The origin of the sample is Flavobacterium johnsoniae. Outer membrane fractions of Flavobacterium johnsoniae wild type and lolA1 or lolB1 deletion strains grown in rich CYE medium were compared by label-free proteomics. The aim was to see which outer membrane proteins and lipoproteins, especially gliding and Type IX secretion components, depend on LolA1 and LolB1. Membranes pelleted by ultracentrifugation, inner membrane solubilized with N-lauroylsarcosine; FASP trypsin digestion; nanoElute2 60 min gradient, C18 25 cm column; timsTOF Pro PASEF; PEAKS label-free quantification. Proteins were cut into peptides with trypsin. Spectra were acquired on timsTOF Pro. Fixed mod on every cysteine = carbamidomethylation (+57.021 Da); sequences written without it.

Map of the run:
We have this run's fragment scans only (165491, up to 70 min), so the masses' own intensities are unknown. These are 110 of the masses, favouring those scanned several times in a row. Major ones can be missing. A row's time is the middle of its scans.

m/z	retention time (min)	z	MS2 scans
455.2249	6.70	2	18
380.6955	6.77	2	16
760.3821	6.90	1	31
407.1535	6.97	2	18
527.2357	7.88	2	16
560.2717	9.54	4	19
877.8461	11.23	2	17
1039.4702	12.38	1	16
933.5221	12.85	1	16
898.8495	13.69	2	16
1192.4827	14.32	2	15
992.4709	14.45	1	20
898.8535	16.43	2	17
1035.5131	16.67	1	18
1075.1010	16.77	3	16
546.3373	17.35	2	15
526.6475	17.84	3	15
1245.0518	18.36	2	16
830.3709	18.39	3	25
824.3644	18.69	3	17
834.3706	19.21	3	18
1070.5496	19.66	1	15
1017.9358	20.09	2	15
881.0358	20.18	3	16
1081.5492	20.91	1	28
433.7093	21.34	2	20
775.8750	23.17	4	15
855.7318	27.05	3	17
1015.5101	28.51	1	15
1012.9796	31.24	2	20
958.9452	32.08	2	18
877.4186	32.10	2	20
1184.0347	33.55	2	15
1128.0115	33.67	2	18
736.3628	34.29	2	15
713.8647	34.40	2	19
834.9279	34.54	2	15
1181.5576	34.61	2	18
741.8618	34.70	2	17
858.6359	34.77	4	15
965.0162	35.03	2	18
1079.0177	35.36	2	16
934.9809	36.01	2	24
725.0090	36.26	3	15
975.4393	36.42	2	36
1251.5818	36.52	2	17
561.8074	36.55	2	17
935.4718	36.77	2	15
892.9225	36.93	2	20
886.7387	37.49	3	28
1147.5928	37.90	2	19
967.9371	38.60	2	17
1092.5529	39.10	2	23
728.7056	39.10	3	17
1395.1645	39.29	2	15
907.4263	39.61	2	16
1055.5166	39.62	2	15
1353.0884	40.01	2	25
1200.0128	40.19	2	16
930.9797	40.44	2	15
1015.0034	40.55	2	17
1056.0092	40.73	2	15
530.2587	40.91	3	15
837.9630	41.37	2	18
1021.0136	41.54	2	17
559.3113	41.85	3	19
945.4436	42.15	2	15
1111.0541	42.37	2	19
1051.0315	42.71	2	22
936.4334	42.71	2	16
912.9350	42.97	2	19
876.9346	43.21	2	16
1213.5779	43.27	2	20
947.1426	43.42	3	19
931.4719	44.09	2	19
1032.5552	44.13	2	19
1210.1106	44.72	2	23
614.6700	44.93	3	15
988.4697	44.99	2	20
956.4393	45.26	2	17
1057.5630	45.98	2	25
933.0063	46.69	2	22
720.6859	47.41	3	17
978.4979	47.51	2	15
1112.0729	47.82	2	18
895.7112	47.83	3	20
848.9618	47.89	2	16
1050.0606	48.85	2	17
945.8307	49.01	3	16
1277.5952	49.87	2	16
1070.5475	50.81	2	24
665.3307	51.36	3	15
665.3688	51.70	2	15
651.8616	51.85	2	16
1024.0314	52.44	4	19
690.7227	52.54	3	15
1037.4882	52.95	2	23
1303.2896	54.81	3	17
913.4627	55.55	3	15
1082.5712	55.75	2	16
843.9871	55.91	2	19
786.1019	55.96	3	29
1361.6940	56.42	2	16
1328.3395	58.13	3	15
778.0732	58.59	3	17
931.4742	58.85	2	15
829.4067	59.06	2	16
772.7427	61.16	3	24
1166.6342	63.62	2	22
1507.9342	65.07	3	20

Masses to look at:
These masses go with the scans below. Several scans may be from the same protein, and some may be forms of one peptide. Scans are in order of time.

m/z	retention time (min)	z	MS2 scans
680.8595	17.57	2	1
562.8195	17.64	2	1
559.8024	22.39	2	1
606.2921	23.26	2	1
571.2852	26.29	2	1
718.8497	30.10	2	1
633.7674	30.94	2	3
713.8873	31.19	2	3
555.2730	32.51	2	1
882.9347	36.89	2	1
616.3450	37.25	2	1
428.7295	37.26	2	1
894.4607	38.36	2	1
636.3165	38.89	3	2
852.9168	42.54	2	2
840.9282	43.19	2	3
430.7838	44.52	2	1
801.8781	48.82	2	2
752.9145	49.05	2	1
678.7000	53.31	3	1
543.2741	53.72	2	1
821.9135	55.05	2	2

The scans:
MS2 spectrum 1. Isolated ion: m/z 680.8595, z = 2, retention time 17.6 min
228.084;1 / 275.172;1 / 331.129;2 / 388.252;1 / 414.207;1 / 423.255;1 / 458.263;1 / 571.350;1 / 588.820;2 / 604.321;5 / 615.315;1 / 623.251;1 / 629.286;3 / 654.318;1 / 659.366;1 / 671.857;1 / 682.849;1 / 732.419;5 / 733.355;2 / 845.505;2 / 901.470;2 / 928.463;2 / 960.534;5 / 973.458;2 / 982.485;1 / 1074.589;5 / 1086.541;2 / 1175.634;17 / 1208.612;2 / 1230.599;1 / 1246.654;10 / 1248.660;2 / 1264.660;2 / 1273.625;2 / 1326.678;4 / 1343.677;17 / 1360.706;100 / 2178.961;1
Proposed peptides:
- NATNDIKSEIQK: 0.99
Protein: Sec-independent protein translocase protein TatA (SAMN05444388_101129, A0A1M5FVZ8)
What each peak is: 275.172 is y2, 388.252 is y3, 604.321 is y5, 732.419 is y6, 845.505 is y7, 423.255 is y7++, 960.534 is y8, 1074.589 is y9, 1175.634 is y10, 1246.654 is y11, 629.286 is b6, 973.458 is b9, 1086.541 is b10, 615.315 is y11-NH3++, 671.857 is prec-H2O++, 1360.706 is prec

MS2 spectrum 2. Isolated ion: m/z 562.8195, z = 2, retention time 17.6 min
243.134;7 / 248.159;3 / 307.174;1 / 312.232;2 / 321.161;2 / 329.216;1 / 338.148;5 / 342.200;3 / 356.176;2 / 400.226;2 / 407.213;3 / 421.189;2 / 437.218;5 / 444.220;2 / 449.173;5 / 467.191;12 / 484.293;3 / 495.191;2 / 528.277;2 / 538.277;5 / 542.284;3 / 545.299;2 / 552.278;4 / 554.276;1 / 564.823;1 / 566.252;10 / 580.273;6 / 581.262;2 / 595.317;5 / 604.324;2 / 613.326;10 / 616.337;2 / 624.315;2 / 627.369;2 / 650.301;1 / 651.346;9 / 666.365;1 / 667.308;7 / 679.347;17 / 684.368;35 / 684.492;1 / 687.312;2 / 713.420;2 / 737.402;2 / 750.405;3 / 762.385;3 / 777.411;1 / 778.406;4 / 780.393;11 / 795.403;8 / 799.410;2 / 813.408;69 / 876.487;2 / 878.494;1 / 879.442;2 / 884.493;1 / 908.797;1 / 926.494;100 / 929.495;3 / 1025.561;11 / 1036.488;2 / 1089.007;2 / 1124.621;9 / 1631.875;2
Proposed peptides:
- VVIEAEHVTK: 0.99
Protein: Probable ATP-binding protein YbiT (Fjoh_1860, A5FIR9)
What each peak is: 248.159 is y2, 484.293 is y4, 613.326 is y5, 307.174 is y5++, 684.368 is y6, 813.408 is y7, 407.213 is y7++, 926.494 is y8, 1025.561 is y9, 312.232 is b3, 778.406 is b7, 329.216 is y3-H2O, 595.317 is y5-H2O, 666.365 is y6-H2O, 795.403 is y7-H2O, 243.134 is int IE, 338.148 is int AEH, 342.200 is int VIE, 467.191 is int EAEH

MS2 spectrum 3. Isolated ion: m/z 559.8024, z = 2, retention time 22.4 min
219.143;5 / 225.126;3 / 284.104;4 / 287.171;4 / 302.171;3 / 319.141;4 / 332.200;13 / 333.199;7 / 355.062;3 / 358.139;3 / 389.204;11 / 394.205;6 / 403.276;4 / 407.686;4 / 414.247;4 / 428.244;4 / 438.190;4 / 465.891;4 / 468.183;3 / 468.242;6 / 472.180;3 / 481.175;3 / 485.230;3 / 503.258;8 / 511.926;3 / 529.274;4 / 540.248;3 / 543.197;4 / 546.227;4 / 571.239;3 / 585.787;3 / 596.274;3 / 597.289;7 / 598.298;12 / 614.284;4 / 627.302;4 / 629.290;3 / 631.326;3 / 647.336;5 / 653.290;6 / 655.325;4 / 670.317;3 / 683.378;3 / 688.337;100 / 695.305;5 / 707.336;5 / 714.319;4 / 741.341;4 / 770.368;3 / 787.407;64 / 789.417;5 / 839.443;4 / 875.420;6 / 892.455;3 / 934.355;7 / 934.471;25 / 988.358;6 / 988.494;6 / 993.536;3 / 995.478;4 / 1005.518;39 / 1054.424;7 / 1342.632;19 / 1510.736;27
Proposed peptides:
- IAFVGQNGQGK: 0.99
Protein: Probable ATP-binding protein YbiT (Fjoh_1860, A5FIR9)
What each peak is: 503.258 is y5, 631.326 is y6, 688.337 is y7, 394.205 is y8++, 934.471 is y9, 1005.518 is y10, 332.200 is b3, 787.407 is b8, 614.284 is y6-NH3, 988.494 is y10-NH3, 770.368 is b8-NH3

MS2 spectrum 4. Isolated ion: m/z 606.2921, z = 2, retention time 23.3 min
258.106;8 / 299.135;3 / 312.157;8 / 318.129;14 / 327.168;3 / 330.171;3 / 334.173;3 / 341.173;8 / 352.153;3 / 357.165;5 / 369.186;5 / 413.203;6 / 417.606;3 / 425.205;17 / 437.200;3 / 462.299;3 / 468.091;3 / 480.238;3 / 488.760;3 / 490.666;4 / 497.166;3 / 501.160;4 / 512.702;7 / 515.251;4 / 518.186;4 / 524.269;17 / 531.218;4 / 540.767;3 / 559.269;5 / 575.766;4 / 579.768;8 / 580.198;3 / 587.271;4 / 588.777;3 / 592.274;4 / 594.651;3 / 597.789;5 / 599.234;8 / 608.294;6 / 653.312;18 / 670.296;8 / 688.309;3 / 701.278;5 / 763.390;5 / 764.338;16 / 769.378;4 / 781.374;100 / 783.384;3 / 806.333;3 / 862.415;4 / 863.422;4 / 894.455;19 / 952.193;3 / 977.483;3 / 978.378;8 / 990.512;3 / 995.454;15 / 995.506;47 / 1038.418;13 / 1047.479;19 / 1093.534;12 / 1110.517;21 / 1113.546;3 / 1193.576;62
Proposed peptides:
- TDTIQEVYDK: 0.99
Protein: Uncharacterized conserved protein, DUF58 family, contains vWF domain (SAMN05444388_10635, A0A1M7C4R7)
What each peak is: 425.205 is y3, 524.269 is y4, 653.312 is y5, 781.374 is y6, 894.455 is y7, 995.506 is y8, 1110.517 is y9, 318.129 is b3, 559.269 is b5, 688.309 is b6, 764.338 is y6-NH3, 977.483 is y8-H2O, 413.203 is b4-H2O, 670.296 is b6-H2O, 769.378 is b7-H2O, 1047.479 is b9-H2O, 597.789 is prec-NH3++, 258.106 is int QE

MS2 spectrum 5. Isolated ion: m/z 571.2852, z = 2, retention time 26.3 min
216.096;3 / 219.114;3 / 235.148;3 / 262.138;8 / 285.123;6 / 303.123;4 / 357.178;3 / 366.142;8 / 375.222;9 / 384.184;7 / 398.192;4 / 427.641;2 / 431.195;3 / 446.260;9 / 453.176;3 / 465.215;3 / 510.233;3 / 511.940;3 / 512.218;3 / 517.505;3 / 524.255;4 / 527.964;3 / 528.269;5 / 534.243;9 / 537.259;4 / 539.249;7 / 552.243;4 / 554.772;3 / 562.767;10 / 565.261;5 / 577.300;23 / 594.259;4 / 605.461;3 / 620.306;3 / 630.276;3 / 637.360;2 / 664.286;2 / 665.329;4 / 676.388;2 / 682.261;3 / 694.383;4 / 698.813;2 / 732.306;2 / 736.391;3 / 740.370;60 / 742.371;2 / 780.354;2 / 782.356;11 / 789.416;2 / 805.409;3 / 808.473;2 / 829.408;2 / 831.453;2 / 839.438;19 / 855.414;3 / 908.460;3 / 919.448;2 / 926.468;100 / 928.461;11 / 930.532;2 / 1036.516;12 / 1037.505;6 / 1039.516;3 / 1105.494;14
Proposed peptides:
- SQSVYMAIDK: 0.99
Protein: Uncharacterized conserved protein, DUF58 family, contains vWF domain (SAMN05444388_10635, A0A1M7C4R7)
What each peak is: 262.138 is y2, 375.222 is y3, 446.260 is y4, 577.300 is y5, 740.370 is y6, 839.438 is y7, 926.468 is y8, 216.096 is b2, 565.261 is b5, 908.460 is y8-H2O, 1036.516 is y9-H2O, 1037.505 is y9-NH3, 285.123 is b3-H2O, 384.184 is b4-H2O, 562.767 is prec-NH3++, 431.195 is int MAID, 465.215 is int VYMA

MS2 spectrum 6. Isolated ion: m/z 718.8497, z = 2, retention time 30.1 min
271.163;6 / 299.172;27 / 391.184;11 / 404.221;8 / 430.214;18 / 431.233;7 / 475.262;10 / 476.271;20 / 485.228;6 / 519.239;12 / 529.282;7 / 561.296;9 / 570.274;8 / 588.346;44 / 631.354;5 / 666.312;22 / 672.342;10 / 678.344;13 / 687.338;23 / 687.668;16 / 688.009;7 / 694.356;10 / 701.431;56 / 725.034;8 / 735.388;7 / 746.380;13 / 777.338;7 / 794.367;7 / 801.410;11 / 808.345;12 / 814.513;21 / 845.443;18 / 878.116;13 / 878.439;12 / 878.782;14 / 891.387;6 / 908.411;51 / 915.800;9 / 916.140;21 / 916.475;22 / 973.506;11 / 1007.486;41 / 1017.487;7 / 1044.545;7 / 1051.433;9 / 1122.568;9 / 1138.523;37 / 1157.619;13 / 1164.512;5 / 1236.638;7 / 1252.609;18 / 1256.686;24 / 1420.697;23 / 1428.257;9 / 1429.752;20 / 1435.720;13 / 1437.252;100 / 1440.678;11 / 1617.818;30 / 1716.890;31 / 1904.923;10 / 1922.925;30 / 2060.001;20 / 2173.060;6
Proposed peptides:
- NALMVNQFQDEK: 0.99
Protein: Uncharacterized conserved protein, DUF58 family, contains vWF domain (SAMN05444388_10635, A0A1M7C4R7)
What each peak is: 391.184 is y3, 519.239 is y4, 666.312 is y5, 794.367 is y6, 908.411 is y7, 1007.486 is y8, 1138.523 is y9, 299.172 is b3, 430.214 is b4, 529.282 is b5, 777.338 is y6-NH3, 891.387 is y7-NH3

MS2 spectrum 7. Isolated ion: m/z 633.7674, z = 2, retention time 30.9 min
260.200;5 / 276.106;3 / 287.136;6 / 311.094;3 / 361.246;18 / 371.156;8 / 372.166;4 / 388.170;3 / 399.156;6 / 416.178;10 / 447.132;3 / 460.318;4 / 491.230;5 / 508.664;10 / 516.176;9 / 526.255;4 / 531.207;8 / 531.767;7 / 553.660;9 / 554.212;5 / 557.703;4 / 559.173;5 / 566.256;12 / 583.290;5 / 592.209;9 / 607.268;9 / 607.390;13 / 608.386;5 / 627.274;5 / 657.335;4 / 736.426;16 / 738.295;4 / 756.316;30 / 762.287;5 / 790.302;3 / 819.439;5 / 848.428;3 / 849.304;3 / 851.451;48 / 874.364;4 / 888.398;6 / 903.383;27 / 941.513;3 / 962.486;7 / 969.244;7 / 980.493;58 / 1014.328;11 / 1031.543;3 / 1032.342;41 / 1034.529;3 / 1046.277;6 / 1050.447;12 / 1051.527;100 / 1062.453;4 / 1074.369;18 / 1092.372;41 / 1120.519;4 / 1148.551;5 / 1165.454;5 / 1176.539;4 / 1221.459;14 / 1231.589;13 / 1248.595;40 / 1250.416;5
Proposed peptides:
- TDFFESDYSR: 0.90
Protein: Uncharacterized conserved protein, DUF58 family, contains vWF domain (SAMN05444388_10635, A0A1M7C4R7)
What each peak is: 627.274 is y5, 756.316 is y6, 903.383 is y7, 1050.447 is y8, 738.295 is y6-H2O

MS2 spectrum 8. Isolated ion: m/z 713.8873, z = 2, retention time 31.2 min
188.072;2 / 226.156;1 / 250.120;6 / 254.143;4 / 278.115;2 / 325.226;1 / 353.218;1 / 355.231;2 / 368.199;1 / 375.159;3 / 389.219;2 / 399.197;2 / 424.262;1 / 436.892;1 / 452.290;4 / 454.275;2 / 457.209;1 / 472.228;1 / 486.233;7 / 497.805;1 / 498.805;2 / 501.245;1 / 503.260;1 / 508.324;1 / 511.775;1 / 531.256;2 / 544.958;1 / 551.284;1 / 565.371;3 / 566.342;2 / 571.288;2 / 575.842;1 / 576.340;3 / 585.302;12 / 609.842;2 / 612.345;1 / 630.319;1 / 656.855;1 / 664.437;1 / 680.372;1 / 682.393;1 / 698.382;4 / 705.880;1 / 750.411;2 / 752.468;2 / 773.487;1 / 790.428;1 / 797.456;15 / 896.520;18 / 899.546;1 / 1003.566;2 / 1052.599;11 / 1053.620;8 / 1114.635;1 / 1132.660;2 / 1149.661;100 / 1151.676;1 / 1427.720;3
Proposed peptides:
- NYPGVVVIVSHDK: 0.99
Protein: Probable ATP-binding protein YbiT (Fjoh_1860, A5FIR9)
What each peak is: 399.197 is y3, 486.233 is y4, 585.302 is y5, 698.382 is y6, 797.456 is y7, 896.520 is y8, 1052.599 is y10, 1149.661 is y11, 656.855 is y12++, 278.115 is b2, 375.159 is b3, 531.256 is b5, 630.319 is b6, 680.372 is y6-H2O, 250.120 is a2, 503.260 is a5, 353.218 is int PGVV, 355.231 is int GVVV, 565.371 is int PGVVVI

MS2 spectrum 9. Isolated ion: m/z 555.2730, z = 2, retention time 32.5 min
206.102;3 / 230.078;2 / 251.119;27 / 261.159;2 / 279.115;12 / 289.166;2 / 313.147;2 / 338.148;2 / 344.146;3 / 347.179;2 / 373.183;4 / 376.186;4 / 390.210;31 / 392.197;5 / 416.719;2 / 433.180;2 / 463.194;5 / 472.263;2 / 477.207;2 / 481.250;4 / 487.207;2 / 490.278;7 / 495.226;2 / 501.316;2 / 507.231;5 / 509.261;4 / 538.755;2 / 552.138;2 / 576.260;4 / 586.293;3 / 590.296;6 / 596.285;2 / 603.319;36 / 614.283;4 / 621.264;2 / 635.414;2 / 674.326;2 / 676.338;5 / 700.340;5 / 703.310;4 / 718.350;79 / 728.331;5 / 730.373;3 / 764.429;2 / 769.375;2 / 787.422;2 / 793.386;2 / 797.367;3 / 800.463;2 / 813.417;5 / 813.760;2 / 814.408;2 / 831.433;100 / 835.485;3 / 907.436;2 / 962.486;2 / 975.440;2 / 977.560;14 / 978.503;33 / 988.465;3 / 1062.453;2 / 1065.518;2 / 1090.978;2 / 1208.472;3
Proposed peptides:
- MFLDNVTNR: 0.99
Protein: Probable ATP-binding protein YbiT (Fjoh_1860, A5FIR9)
What each peak is: 289.166 is y2, 390.210 is y3, 603.319 is y5, 718.350 is y6, 831.433 is y7, 978.503 is y8, 279.115 is b2, 392.197 is b3, 507.231 is b4, 621.264 is b5, 373.183 is y3-NH3, 586.293 is y5-NH3, 700.340 is y6-H2O, 813.417 is y7-H2O, 814.408 is y7-NH3, 481.250 is y8-NH3++, 703.310 is b6-NH3, 251.119 is a2, 230.078 is int DN, 261.159 is int FL, 376.186 is int FLD

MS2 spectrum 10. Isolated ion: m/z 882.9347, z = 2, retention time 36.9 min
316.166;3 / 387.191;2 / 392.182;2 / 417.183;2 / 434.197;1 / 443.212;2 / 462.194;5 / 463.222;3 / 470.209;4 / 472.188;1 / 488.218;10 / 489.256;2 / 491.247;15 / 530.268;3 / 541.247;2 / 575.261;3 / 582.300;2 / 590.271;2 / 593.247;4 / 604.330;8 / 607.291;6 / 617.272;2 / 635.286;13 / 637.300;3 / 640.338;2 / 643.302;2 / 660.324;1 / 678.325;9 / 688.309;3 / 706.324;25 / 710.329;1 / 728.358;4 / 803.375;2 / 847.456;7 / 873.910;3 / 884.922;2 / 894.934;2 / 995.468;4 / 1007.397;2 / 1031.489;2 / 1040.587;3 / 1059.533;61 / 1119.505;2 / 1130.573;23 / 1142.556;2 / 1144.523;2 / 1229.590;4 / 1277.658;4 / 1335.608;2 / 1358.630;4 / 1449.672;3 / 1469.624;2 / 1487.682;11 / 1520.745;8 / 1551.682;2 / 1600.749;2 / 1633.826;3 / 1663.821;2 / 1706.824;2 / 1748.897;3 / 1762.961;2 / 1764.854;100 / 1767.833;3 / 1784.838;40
Proposed peptides:
- MLAGDFAPDSGVISQEK: 0.99
Protein: Probable ATP-binding protein YbiT (Fjoh_1860, A5FIR9)
What each peak is: 491.247 is y4, 604.330 is y5, 847.456 is y8, 1059.533 is y10, 530.268 is y10++, 1130.573 is y11, 1277.658 is y12, 1449.672 is y14, 1520.745 is y15, 1633.826 is y16, 316.166 is b3, 488.218 is b5, 635.286 is b6, 706.324 is b7, 803.375 is b8, 387.191 is y3-NH3, 470.209 is b5-H2O, 617.272 is b6-H2O, 688.309 is b7-H2O, 1600.749 is b16-H2O, 607.291 is a6, 678.325 is a7, 873.910 is prec-H2O++, 1764.854 is prec

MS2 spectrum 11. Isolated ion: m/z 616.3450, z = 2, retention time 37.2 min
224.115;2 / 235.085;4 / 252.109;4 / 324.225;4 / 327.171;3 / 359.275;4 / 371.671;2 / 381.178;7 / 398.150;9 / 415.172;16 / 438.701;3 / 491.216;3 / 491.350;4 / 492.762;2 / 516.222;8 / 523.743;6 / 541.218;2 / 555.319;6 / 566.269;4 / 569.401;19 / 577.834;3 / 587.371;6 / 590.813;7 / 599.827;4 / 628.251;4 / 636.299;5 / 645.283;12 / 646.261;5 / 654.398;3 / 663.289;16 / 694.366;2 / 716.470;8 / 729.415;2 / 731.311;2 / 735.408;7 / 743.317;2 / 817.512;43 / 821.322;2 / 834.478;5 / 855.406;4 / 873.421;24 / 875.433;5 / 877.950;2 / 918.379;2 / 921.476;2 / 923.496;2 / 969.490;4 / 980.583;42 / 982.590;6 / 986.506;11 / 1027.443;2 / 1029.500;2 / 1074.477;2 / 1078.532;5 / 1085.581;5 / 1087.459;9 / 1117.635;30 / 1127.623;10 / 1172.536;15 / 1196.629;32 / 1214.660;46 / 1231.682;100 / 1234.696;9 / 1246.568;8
Proposed peptides:
- NHYTFPILVK: 0.99
Protein: Uncharacterized conserved protein, DUF58 family, contains vWF domain (SAMN05444388_10635, A0A1M7C4R7)
What each peak is: 569.401 is y5, 716.470 is y6, 817.512 is y7, 980.583 is y8, 1117.635 is y9, 252.109 is b2, 415.172 is b3, 516.222 is b4, 663.289 is b5, 873.421 is b7, 986.506 is b8, 1085.581 is b9, 235.085 is b2-NH3, 398.150 is b3-NH3, 645.283 is b5-H2O, 646.261 is b5-NH3, 743.317 is b6-NH3, 371.671 is b6-H2O++, 855.406 is b7-H2O, 969.490 is b8-NH3, 224.115 is a2, 1231.682 is prec, 324.225 is int PIL

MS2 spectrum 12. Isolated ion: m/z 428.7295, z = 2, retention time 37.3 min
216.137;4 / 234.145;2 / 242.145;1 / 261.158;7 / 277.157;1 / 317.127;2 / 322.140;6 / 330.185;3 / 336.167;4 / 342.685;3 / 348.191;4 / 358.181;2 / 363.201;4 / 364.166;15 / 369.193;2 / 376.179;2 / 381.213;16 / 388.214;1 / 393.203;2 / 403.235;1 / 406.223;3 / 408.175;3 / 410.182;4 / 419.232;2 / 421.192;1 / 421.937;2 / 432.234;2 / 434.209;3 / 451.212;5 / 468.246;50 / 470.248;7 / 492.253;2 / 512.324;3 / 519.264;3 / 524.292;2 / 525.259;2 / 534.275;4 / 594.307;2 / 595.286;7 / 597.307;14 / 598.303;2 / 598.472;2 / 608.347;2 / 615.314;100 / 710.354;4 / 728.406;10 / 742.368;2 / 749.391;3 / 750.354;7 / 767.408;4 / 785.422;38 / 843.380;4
Proposed peptides:
- AGLFSFSK: 0.99
Protein: Uncharacterized conserved protein, DUF58 family, contains vWF domain (SAMN05444388_10635, A0A1M7C4R7)
What each peak is: 234.145 is y2, 381.213 is y3, 468.246 is y4, 615.314 is y5, 728.406 is y6, 785.422 is y7, 710.354 is b7, 216.137 is y2-H2O, 363.201 is y3-H2O, 597.307 is y5-H2O, 767.408 is y7-H2O, 261.158 is int LF, 322.140 is int SFS, 348.191 is int LFS

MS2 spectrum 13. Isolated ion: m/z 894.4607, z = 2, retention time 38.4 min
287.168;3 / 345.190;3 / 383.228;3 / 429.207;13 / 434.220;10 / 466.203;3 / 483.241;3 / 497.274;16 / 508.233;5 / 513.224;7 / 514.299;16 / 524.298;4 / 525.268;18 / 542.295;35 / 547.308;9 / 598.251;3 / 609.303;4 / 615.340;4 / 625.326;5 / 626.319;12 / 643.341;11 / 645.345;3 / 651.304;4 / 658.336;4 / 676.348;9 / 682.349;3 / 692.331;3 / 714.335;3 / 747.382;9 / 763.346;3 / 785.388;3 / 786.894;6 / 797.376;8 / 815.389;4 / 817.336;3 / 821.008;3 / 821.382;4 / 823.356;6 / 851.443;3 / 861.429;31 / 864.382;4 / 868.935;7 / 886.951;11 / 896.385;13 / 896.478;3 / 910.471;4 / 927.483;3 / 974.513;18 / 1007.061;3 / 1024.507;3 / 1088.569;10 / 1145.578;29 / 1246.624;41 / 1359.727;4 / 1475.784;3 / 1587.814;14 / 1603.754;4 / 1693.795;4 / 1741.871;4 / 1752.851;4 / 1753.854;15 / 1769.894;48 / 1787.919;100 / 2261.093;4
Proposed peptides:
- SLNNLTGNINAEIESAK: 0.99
Protein: Sec-independent protein translocase protein TatA (SAMN05444388_101129, A0A1M5FVZ8)
What each peak is: 434.220 is y4, 547.308 is y5, 676.348 is y6, 747.382 is y7, 861.429 is y8, 974.513 is y9, 1088.569 is y10, 1145.578 is y11, 1246.624 is y12, 1359.727 is y13, 1587.814 is y15, 429.207 is b4, 542.295 is b5, 643.341 is b6, 927.483 is b9, 658.336 is y6-H2O, 785.388 is y15-H2O++, 525.268 is b5-NH3, 625.326 is b6-H2O, 626.319 is b6-NH3, 682.349 is b7-H2O, 797.376 is b8-NH3, 910.471 is b9-NH3, 1024.507 is b10-NH3, 287.168 is a3, 514.299 is a5, 615.340 is a6, 1787.919 is prec

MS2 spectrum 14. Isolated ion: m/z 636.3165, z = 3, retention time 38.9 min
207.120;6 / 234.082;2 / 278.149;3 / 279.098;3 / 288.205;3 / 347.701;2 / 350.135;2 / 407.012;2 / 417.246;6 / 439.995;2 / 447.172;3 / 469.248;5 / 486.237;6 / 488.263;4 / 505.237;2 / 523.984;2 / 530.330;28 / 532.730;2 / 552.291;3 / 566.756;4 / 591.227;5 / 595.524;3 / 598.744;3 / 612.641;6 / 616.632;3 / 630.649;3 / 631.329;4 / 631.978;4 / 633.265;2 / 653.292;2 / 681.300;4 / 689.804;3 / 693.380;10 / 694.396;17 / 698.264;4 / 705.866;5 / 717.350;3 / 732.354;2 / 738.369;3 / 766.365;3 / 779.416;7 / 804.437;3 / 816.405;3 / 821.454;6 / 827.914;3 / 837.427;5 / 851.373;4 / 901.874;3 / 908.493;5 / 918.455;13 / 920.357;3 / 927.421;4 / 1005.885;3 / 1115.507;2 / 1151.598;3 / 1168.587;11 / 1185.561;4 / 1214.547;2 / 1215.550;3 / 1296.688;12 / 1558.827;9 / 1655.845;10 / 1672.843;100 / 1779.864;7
Proposed peptides:
- AYDFNKPYSQYLELR: 0.99
Protein: Probable ATP-binding protein YbiT (Fjoh_1860, A5FIR9)
What each peak is: 288.205 is y2, 417.246 is y3, 530.330 is y4, 693.380 is y5, 821.454 is y6, 908.493 is y7, 1168.587 is y9, 1296.688 is y10, 705.866 is y11++, 779.416 is y12++, 1672.843 is y13, 918.455 is y14++, 612.641 is y14+++, 350.135 is b3, 1214.547 is b10, 804.437 is y6-NH3, 827.914 is y13-H2O++, 630.649 is prec-NH3+++, 279.098 is int YD, 505.237 is int DFNK, 1215.550 is b10 isotope

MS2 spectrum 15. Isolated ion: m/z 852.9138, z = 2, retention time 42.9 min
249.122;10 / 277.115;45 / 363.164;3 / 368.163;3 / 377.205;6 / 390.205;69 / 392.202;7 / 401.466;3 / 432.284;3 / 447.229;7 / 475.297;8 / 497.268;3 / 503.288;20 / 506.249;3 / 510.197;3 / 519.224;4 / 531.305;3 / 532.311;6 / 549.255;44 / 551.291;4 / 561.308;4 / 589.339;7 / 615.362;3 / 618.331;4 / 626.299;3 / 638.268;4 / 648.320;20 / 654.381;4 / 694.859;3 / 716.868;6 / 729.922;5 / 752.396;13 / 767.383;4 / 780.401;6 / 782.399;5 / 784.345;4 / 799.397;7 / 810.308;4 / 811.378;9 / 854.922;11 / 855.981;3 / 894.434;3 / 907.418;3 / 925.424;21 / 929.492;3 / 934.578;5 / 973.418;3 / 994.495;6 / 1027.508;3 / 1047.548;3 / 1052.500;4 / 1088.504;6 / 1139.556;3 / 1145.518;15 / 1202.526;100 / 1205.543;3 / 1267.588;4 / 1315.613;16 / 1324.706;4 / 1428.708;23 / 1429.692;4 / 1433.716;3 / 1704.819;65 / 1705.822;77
Proposed peptides:
- FELLGGYNYVGDTEK: 0.99
Protein: Probable ATP-binding protein YbiT (Fjoh_1860, A5FIR9)
What each peak is: 377.205 is y3, 549.255 is y5, 648.320 is y6, 811.378 is y7, 925.424 is y8, 1088.504 is y9, 1145.518 is y10, 1202.526 is y11, 1315.613 is y12, 1428.708 is y13, 277.115 is b2, 390.205 is b3, 503.288 is b4, 780.401 is b7, 894.434 is b8, 907.418 is y8-H2O, 1139.556 is b10-NH3, 249.122 is a2, 752.396 is a7, 1704.819 is prec, 1705.822 is prec isotope

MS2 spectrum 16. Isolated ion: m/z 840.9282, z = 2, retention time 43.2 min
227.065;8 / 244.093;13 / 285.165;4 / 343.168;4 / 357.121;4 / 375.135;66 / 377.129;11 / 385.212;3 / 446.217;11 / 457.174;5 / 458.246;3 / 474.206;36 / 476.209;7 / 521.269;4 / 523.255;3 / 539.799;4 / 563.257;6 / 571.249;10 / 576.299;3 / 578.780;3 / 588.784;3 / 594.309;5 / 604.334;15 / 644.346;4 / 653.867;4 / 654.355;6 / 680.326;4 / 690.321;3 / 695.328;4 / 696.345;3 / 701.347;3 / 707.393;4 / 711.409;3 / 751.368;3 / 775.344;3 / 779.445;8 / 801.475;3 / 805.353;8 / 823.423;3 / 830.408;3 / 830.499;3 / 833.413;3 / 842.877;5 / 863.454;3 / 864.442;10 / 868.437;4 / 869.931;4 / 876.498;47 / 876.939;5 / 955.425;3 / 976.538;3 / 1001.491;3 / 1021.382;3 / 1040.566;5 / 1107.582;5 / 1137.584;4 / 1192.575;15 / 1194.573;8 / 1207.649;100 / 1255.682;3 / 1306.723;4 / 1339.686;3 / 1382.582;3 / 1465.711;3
Proposed peptides:
- DQMVPAYPSYIQLR: 0.90
Protein: Uncharacterized conserved protein, DUF58 family, contains vWF domain (SAMN05444388_10635, A0A1M7C4R7)
What each peak is: 779.445 is y6, 876.498 is y7, 1207.649 is y10, 604.334 is y10++, 1306.723 is y11, 653.867 is y11++, 244.093 is b2, 375.135 is b3, 474.206 is b4, 571.249 is b5, 805.353 is b7, 227.065 is b2-NH3, 357.121 is b3-H2O, 457.174 is b4-NH3

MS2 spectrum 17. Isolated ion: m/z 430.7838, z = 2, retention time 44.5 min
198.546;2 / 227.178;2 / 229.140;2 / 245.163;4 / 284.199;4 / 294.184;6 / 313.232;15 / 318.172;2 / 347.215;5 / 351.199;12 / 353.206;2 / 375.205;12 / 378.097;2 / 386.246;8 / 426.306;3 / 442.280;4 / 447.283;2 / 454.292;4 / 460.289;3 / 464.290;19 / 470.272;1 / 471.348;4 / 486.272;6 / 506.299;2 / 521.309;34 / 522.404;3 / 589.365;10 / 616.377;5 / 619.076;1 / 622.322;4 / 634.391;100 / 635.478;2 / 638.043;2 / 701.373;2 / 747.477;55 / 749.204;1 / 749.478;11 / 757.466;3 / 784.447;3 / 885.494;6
Proposed peptides:
- ILLGLGFK: 0.99
Protein: Probable ATP-binding protein YbiT (Fjoh_1860, A5FIR9)
What each peak is: 294.184 is y2, 351.199 is y3, 464.290 is y4, 521.309 is y5, 634.391 is y6, 747.477 is y7, 227.178 is b2, 284.199 is int LLG, 375.205 is int GLGF

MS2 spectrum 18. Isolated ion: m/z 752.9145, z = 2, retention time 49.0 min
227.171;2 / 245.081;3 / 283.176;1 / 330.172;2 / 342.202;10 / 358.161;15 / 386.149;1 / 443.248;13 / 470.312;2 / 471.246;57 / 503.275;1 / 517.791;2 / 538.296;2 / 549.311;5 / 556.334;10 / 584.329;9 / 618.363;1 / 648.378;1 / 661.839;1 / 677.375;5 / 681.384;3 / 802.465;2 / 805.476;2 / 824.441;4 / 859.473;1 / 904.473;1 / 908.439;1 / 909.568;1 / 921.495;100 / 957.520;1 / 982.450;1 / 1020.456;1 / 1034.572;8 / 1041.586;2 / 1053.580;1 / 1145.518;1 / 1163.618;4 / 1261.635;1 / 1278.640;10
Proposed peptides:
- IIDEIPFQFQVR: 0.99
Protein: Uncharacterized conserved protein, DUF58 family, contains vWF domain (SAMN05444388_10635, A0A1M7C4R7)
What each peak is: 549.311 is y4, 677.375 is y5, 824.441 is y6, 921.495 is y7, 1034.572 is y8, 517.791 is y8++, 1163.618 is y9, 1278.640 is y10, 227.171 is b2, 342.202 is b3, 471.246 is b4, 584.329 is b5, 681.384 is b6, 904.473 is y7-NH3, 1261.635 is y10-NH3, 443.248 is a4, 556.334 is a5, 358.161 is int IDE

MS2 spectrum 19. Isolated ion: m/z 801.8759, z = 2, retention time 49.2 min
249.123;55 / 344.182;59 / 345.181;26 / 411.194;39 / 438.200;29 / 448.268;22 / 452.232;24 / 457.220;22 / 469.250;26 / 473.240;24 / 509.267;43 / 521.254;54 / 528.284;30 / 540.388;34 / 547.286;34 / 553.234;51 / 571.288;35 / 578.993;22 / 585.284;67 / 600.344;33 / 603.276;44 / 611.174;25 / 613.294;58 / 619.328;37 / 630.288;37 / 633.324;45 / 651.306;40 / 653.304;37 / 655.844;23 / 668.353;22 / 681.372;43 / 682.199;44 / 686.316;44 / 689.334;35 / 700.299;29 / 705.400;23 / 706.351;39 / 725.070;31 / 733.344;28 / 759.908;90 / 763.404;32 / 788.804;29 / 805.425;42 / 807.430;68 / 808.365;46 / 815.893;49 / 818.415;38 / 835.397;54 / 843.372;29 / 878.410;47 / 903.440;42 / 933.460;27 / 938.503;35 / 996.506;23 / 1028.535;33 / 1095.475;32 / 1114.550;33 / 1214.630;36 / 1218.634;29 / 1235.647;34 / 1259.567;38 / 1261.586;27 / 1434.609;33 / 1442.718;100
Proposed peptides:
- QSTGVFSAGYNFPID: 0.60
- something unlisted: 0.40
Protein: Outer membrane protein beta-barrel domain-containing protein (SAMN05444388_101163, A0A1M5FY92), if the peptide is right
What each peak is: 344.182 is y3, 473.240 is b5, 835.397 is b9, 1259.567 is b12, 808.365 is y7-NH3, 878.410 is y8-H2O, 603.276 is b6-NH3, 689.334 is b7-H2O, 1095.475 is b11-NH3

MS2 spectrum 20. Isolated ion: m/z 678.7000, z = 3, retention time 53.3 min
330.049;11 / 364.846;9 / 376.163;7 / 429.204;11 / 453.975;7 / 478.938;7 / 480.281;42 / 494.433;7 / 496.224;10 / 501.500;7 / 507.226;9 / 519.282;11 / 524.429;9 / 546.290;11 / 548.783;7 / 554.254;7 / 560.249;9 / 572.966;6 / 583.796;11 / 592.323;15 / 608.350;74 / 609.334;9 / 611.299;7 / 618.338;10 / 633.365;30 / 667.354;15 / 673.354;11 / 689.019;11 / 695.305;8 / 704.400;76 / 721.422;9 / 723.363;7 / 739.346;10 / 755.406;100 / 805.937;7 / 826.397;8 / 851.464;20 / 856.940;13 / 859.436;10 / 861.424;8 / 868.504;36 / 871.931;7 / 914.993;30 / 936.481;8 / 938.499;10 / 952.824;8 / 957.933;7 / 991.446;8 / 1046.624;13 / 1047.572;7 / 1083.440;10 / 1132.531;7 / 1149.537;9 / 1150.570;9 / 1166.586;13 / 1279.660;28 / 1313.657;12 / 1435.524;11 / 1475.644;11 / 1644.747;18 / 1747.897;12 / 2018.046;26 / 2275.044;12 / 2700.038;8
Proposed peptides:
- KYDLLAFSNNLFQYGIK: 0.99
Protein: Uncharacterized conserved protein, DUF58 family, contains vWF domain (SAMN05444388_10635, A0A1M7C4R7)
What each peak is: 480.281 is y4, 608.350 is y5, 755.406 is y6, 868.504 is y7, 548.783 is y9++, 633.365 is b5, 704.400 is b6, 851.464 is b7, 938.499 is b8, 1166.586 is b10, 583.796 is b10++, 1279.660 is b11, 859.436 is b14++, 1313.657 is y11-NH3, 805.937 is y14-NH3++, 1149.537 is b10-NH3

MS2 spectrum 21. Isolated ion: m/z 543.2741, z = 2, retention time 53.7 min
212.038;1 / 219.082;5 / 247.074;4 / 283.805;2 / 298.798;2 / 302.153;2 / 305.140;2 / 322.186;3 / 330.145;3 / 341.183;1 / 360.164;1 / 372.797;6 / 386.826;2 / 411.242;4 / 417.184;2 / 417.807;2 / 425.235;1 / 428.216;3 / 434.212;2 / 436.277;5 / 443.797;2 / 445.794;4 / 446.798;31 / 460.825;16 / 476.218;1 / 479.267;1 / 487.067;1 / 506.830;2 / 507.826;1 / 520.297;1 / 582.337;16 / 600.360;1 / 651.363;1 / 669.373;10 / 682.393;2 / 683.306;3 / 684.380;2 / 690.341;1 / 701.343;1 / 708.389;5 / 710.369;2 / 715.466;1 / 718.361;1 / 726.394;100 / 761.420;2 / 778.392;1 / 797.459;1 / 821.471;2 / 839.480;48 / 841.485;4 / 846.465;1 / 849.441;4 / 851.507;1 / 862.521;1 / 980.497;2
Proposed peptides:
- DMLGSFLFR: 0.99
Protein: Probable ATP-binding protein YbiT (Fjoh_1860, A5FIR9)
What each peak is: 322.186 is y2, 582.337 is y4, 669.373 is y5, 726.394 is y6, 839.480 is y7, 247.074 is b2, 360.164 is b3, 417.184 is b4, 651.363 is y5-H2O, 708.389 is y6-H2O, 821.471 is y7-H2O, 411.242 is y7-H2O++, 219.082 is a2, 302.153 is int MLG

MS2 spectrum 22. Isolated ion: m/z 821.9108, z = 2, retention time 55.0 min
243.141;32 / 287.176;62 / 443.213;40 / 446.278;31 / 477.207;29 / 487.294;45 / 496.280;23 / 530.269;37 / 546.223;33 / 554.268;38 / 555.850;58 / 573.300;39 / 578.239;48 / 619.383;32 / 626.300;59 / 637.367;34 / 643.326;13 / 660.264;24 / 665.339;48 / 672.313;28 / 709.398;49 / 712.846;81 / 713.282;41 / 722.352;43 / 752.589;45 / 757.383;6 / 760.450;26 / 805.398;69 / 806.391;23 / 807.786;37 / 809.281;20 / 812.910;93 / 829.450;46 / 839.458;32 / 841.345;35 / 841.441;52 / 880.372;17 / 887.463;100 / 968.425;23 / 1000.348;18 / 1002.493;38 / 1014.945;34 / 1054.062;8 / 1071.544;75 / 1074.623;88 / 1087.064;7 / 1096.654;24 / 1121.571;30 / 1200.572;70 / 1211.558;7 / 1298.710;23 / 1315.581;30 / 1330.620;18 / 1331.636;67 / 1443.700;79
Proposed peptides:
- TVLEEAYEAFTEIK: 0.90
Protein: Probable ATP-binding protein YbiT (Fjoh_1860, A5FIR9)
What each peak is: 637.367 is y5, 1071.544 is y9, 1200.572 is y10, 643.326 is b6, 806.391 is b7, 712.846 is y12-H2O++, 812.910 is prec-H2O++

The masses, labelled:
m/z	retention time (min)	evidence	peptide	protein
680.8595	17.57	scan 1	NATNDIKSEIQK	Sec-independent protein translocase protein TatA (A0A1M5FVZ8)
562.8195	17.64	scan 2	VVIEAEHVTK	Probable ATP-binding protein YbiT (A5FIR9)
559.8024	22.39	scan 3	IAFVGQNGQGK	Probable ATP-binding protein YbiT (A5FIR9)
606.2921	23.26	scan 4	TDTIQEVYDK	Uncharacterized conserved protein, DUF58 family, contains vWF domain (A0A1M7C4R7)
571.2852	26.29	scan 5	SQSVYMAIDK	Uncharacterized conserved protein, DUF58 family, contains vWF domain (A0A1M7C4R7)
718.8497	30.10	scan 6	NALMVNQFQDEK	Uncharacterized conserved protein, DUF58 family, contains vWF domain (A0A1M7C4R7)
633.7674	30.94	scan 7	TDFFESDYSR	Uncharacterized conserved protein, DUF58 family, contains vWF domain (A0A1M7C4R7)
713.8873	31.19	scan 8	NYPGVVVIVSHDK	Probable ATP-binding protein YbiT (A5FIR9)
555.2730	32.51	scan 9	MFLDNVTNR	Probable ATP-binding protein YbiT (A5FIR9)
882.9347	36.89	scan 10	MLAGDFAPDSGVISQEK	Probable ATP-binding protein YbiT (A5FIR9)
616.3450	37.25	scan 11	NHYTFPILVK	Uncharacterized conserved protein, DUF58 family, contains vWF domain (A0A1M7C4R7)
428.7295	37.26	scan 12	AGLFSFSK	Uncharacterized conserved protein, DUF58 family, contains vWF domain (A0A1M7C4R7)
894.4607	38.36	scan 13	SLNNLTGNINAEIESAK	Sec-independent protein translocase protein TatA (A0A1M5FVZ8)
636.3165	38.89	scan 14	AYDFNKPYSQYLELR	Probable ATP-binding protein YbiT (A5FIR9)
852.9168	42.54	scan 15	FELLGGYNYVGDTEK	Probable ATP-binding protein YbiT (A5FIR9)
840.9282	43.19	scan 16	DQMVPAYPSYIQLR	Uncharacterized conserved protein, DUF58 family, contains vWF domain (A0A1M7C4R7)
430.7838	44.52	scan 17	ILLGLGFK	Probable ATP-binding protein YbiT (A5FIR9)
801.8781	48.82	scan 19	QSTGVFSAGYNFPID (uncertain)	Outer membrane protein beta-barrel domain-containing protein (A0A1M5FY92), if the peptide is right
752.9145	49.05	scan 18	IIDEIPFQFQVR	Uncharacterized conserved protein, DUF58 family, contains vWF domain (A0A1M7C4R7)
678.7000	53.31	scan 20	KYDLLAFSNNLFQYGIK	Uncharacterized conserved protein, DUF58 family, contains vWF domain (A0A1M7C4R7)
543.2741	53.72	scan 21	DMLGSFLFR	Probable ATP-binding protein YbiT (A5FIR9)
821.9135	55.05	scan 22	TVLEEAYEAFTEIK	Probable ATP-binding protein YbiT (A5FIR9)

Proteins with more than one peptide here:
- Scans 1 and 13: 2 peptides of Sec-independent protein translocase protein TatA (SAMN05444388_101129, A0A1M5FVZ8). These scans cover residues 41-52 and 63-79 of its 115 residues.
- Scans 2, 3, 8, 9, 10, 14, 15, 17, 21 and 22: 10 peptides of Probable ATP-binding protein YbiT (Fjoh_1860, A5FIR9). These scans cover residues 46-62, 80-93, 131-153, 208-229, 238-252, 326-335, 356-366 and 426-434 of its 637 residues.
- Scans 4, 5, 6, 7, 11, 12, 16, 18 and 20: 9 peptides of Uncharacterized conserved protein, DUF58 family, contains vWF domain (SAMN05444388_10635, A0A1M7C4R7). These scans cover residues 86-107, 160-190, 225-246, 281-288, 315-324 and 385-394 of its 443 residues.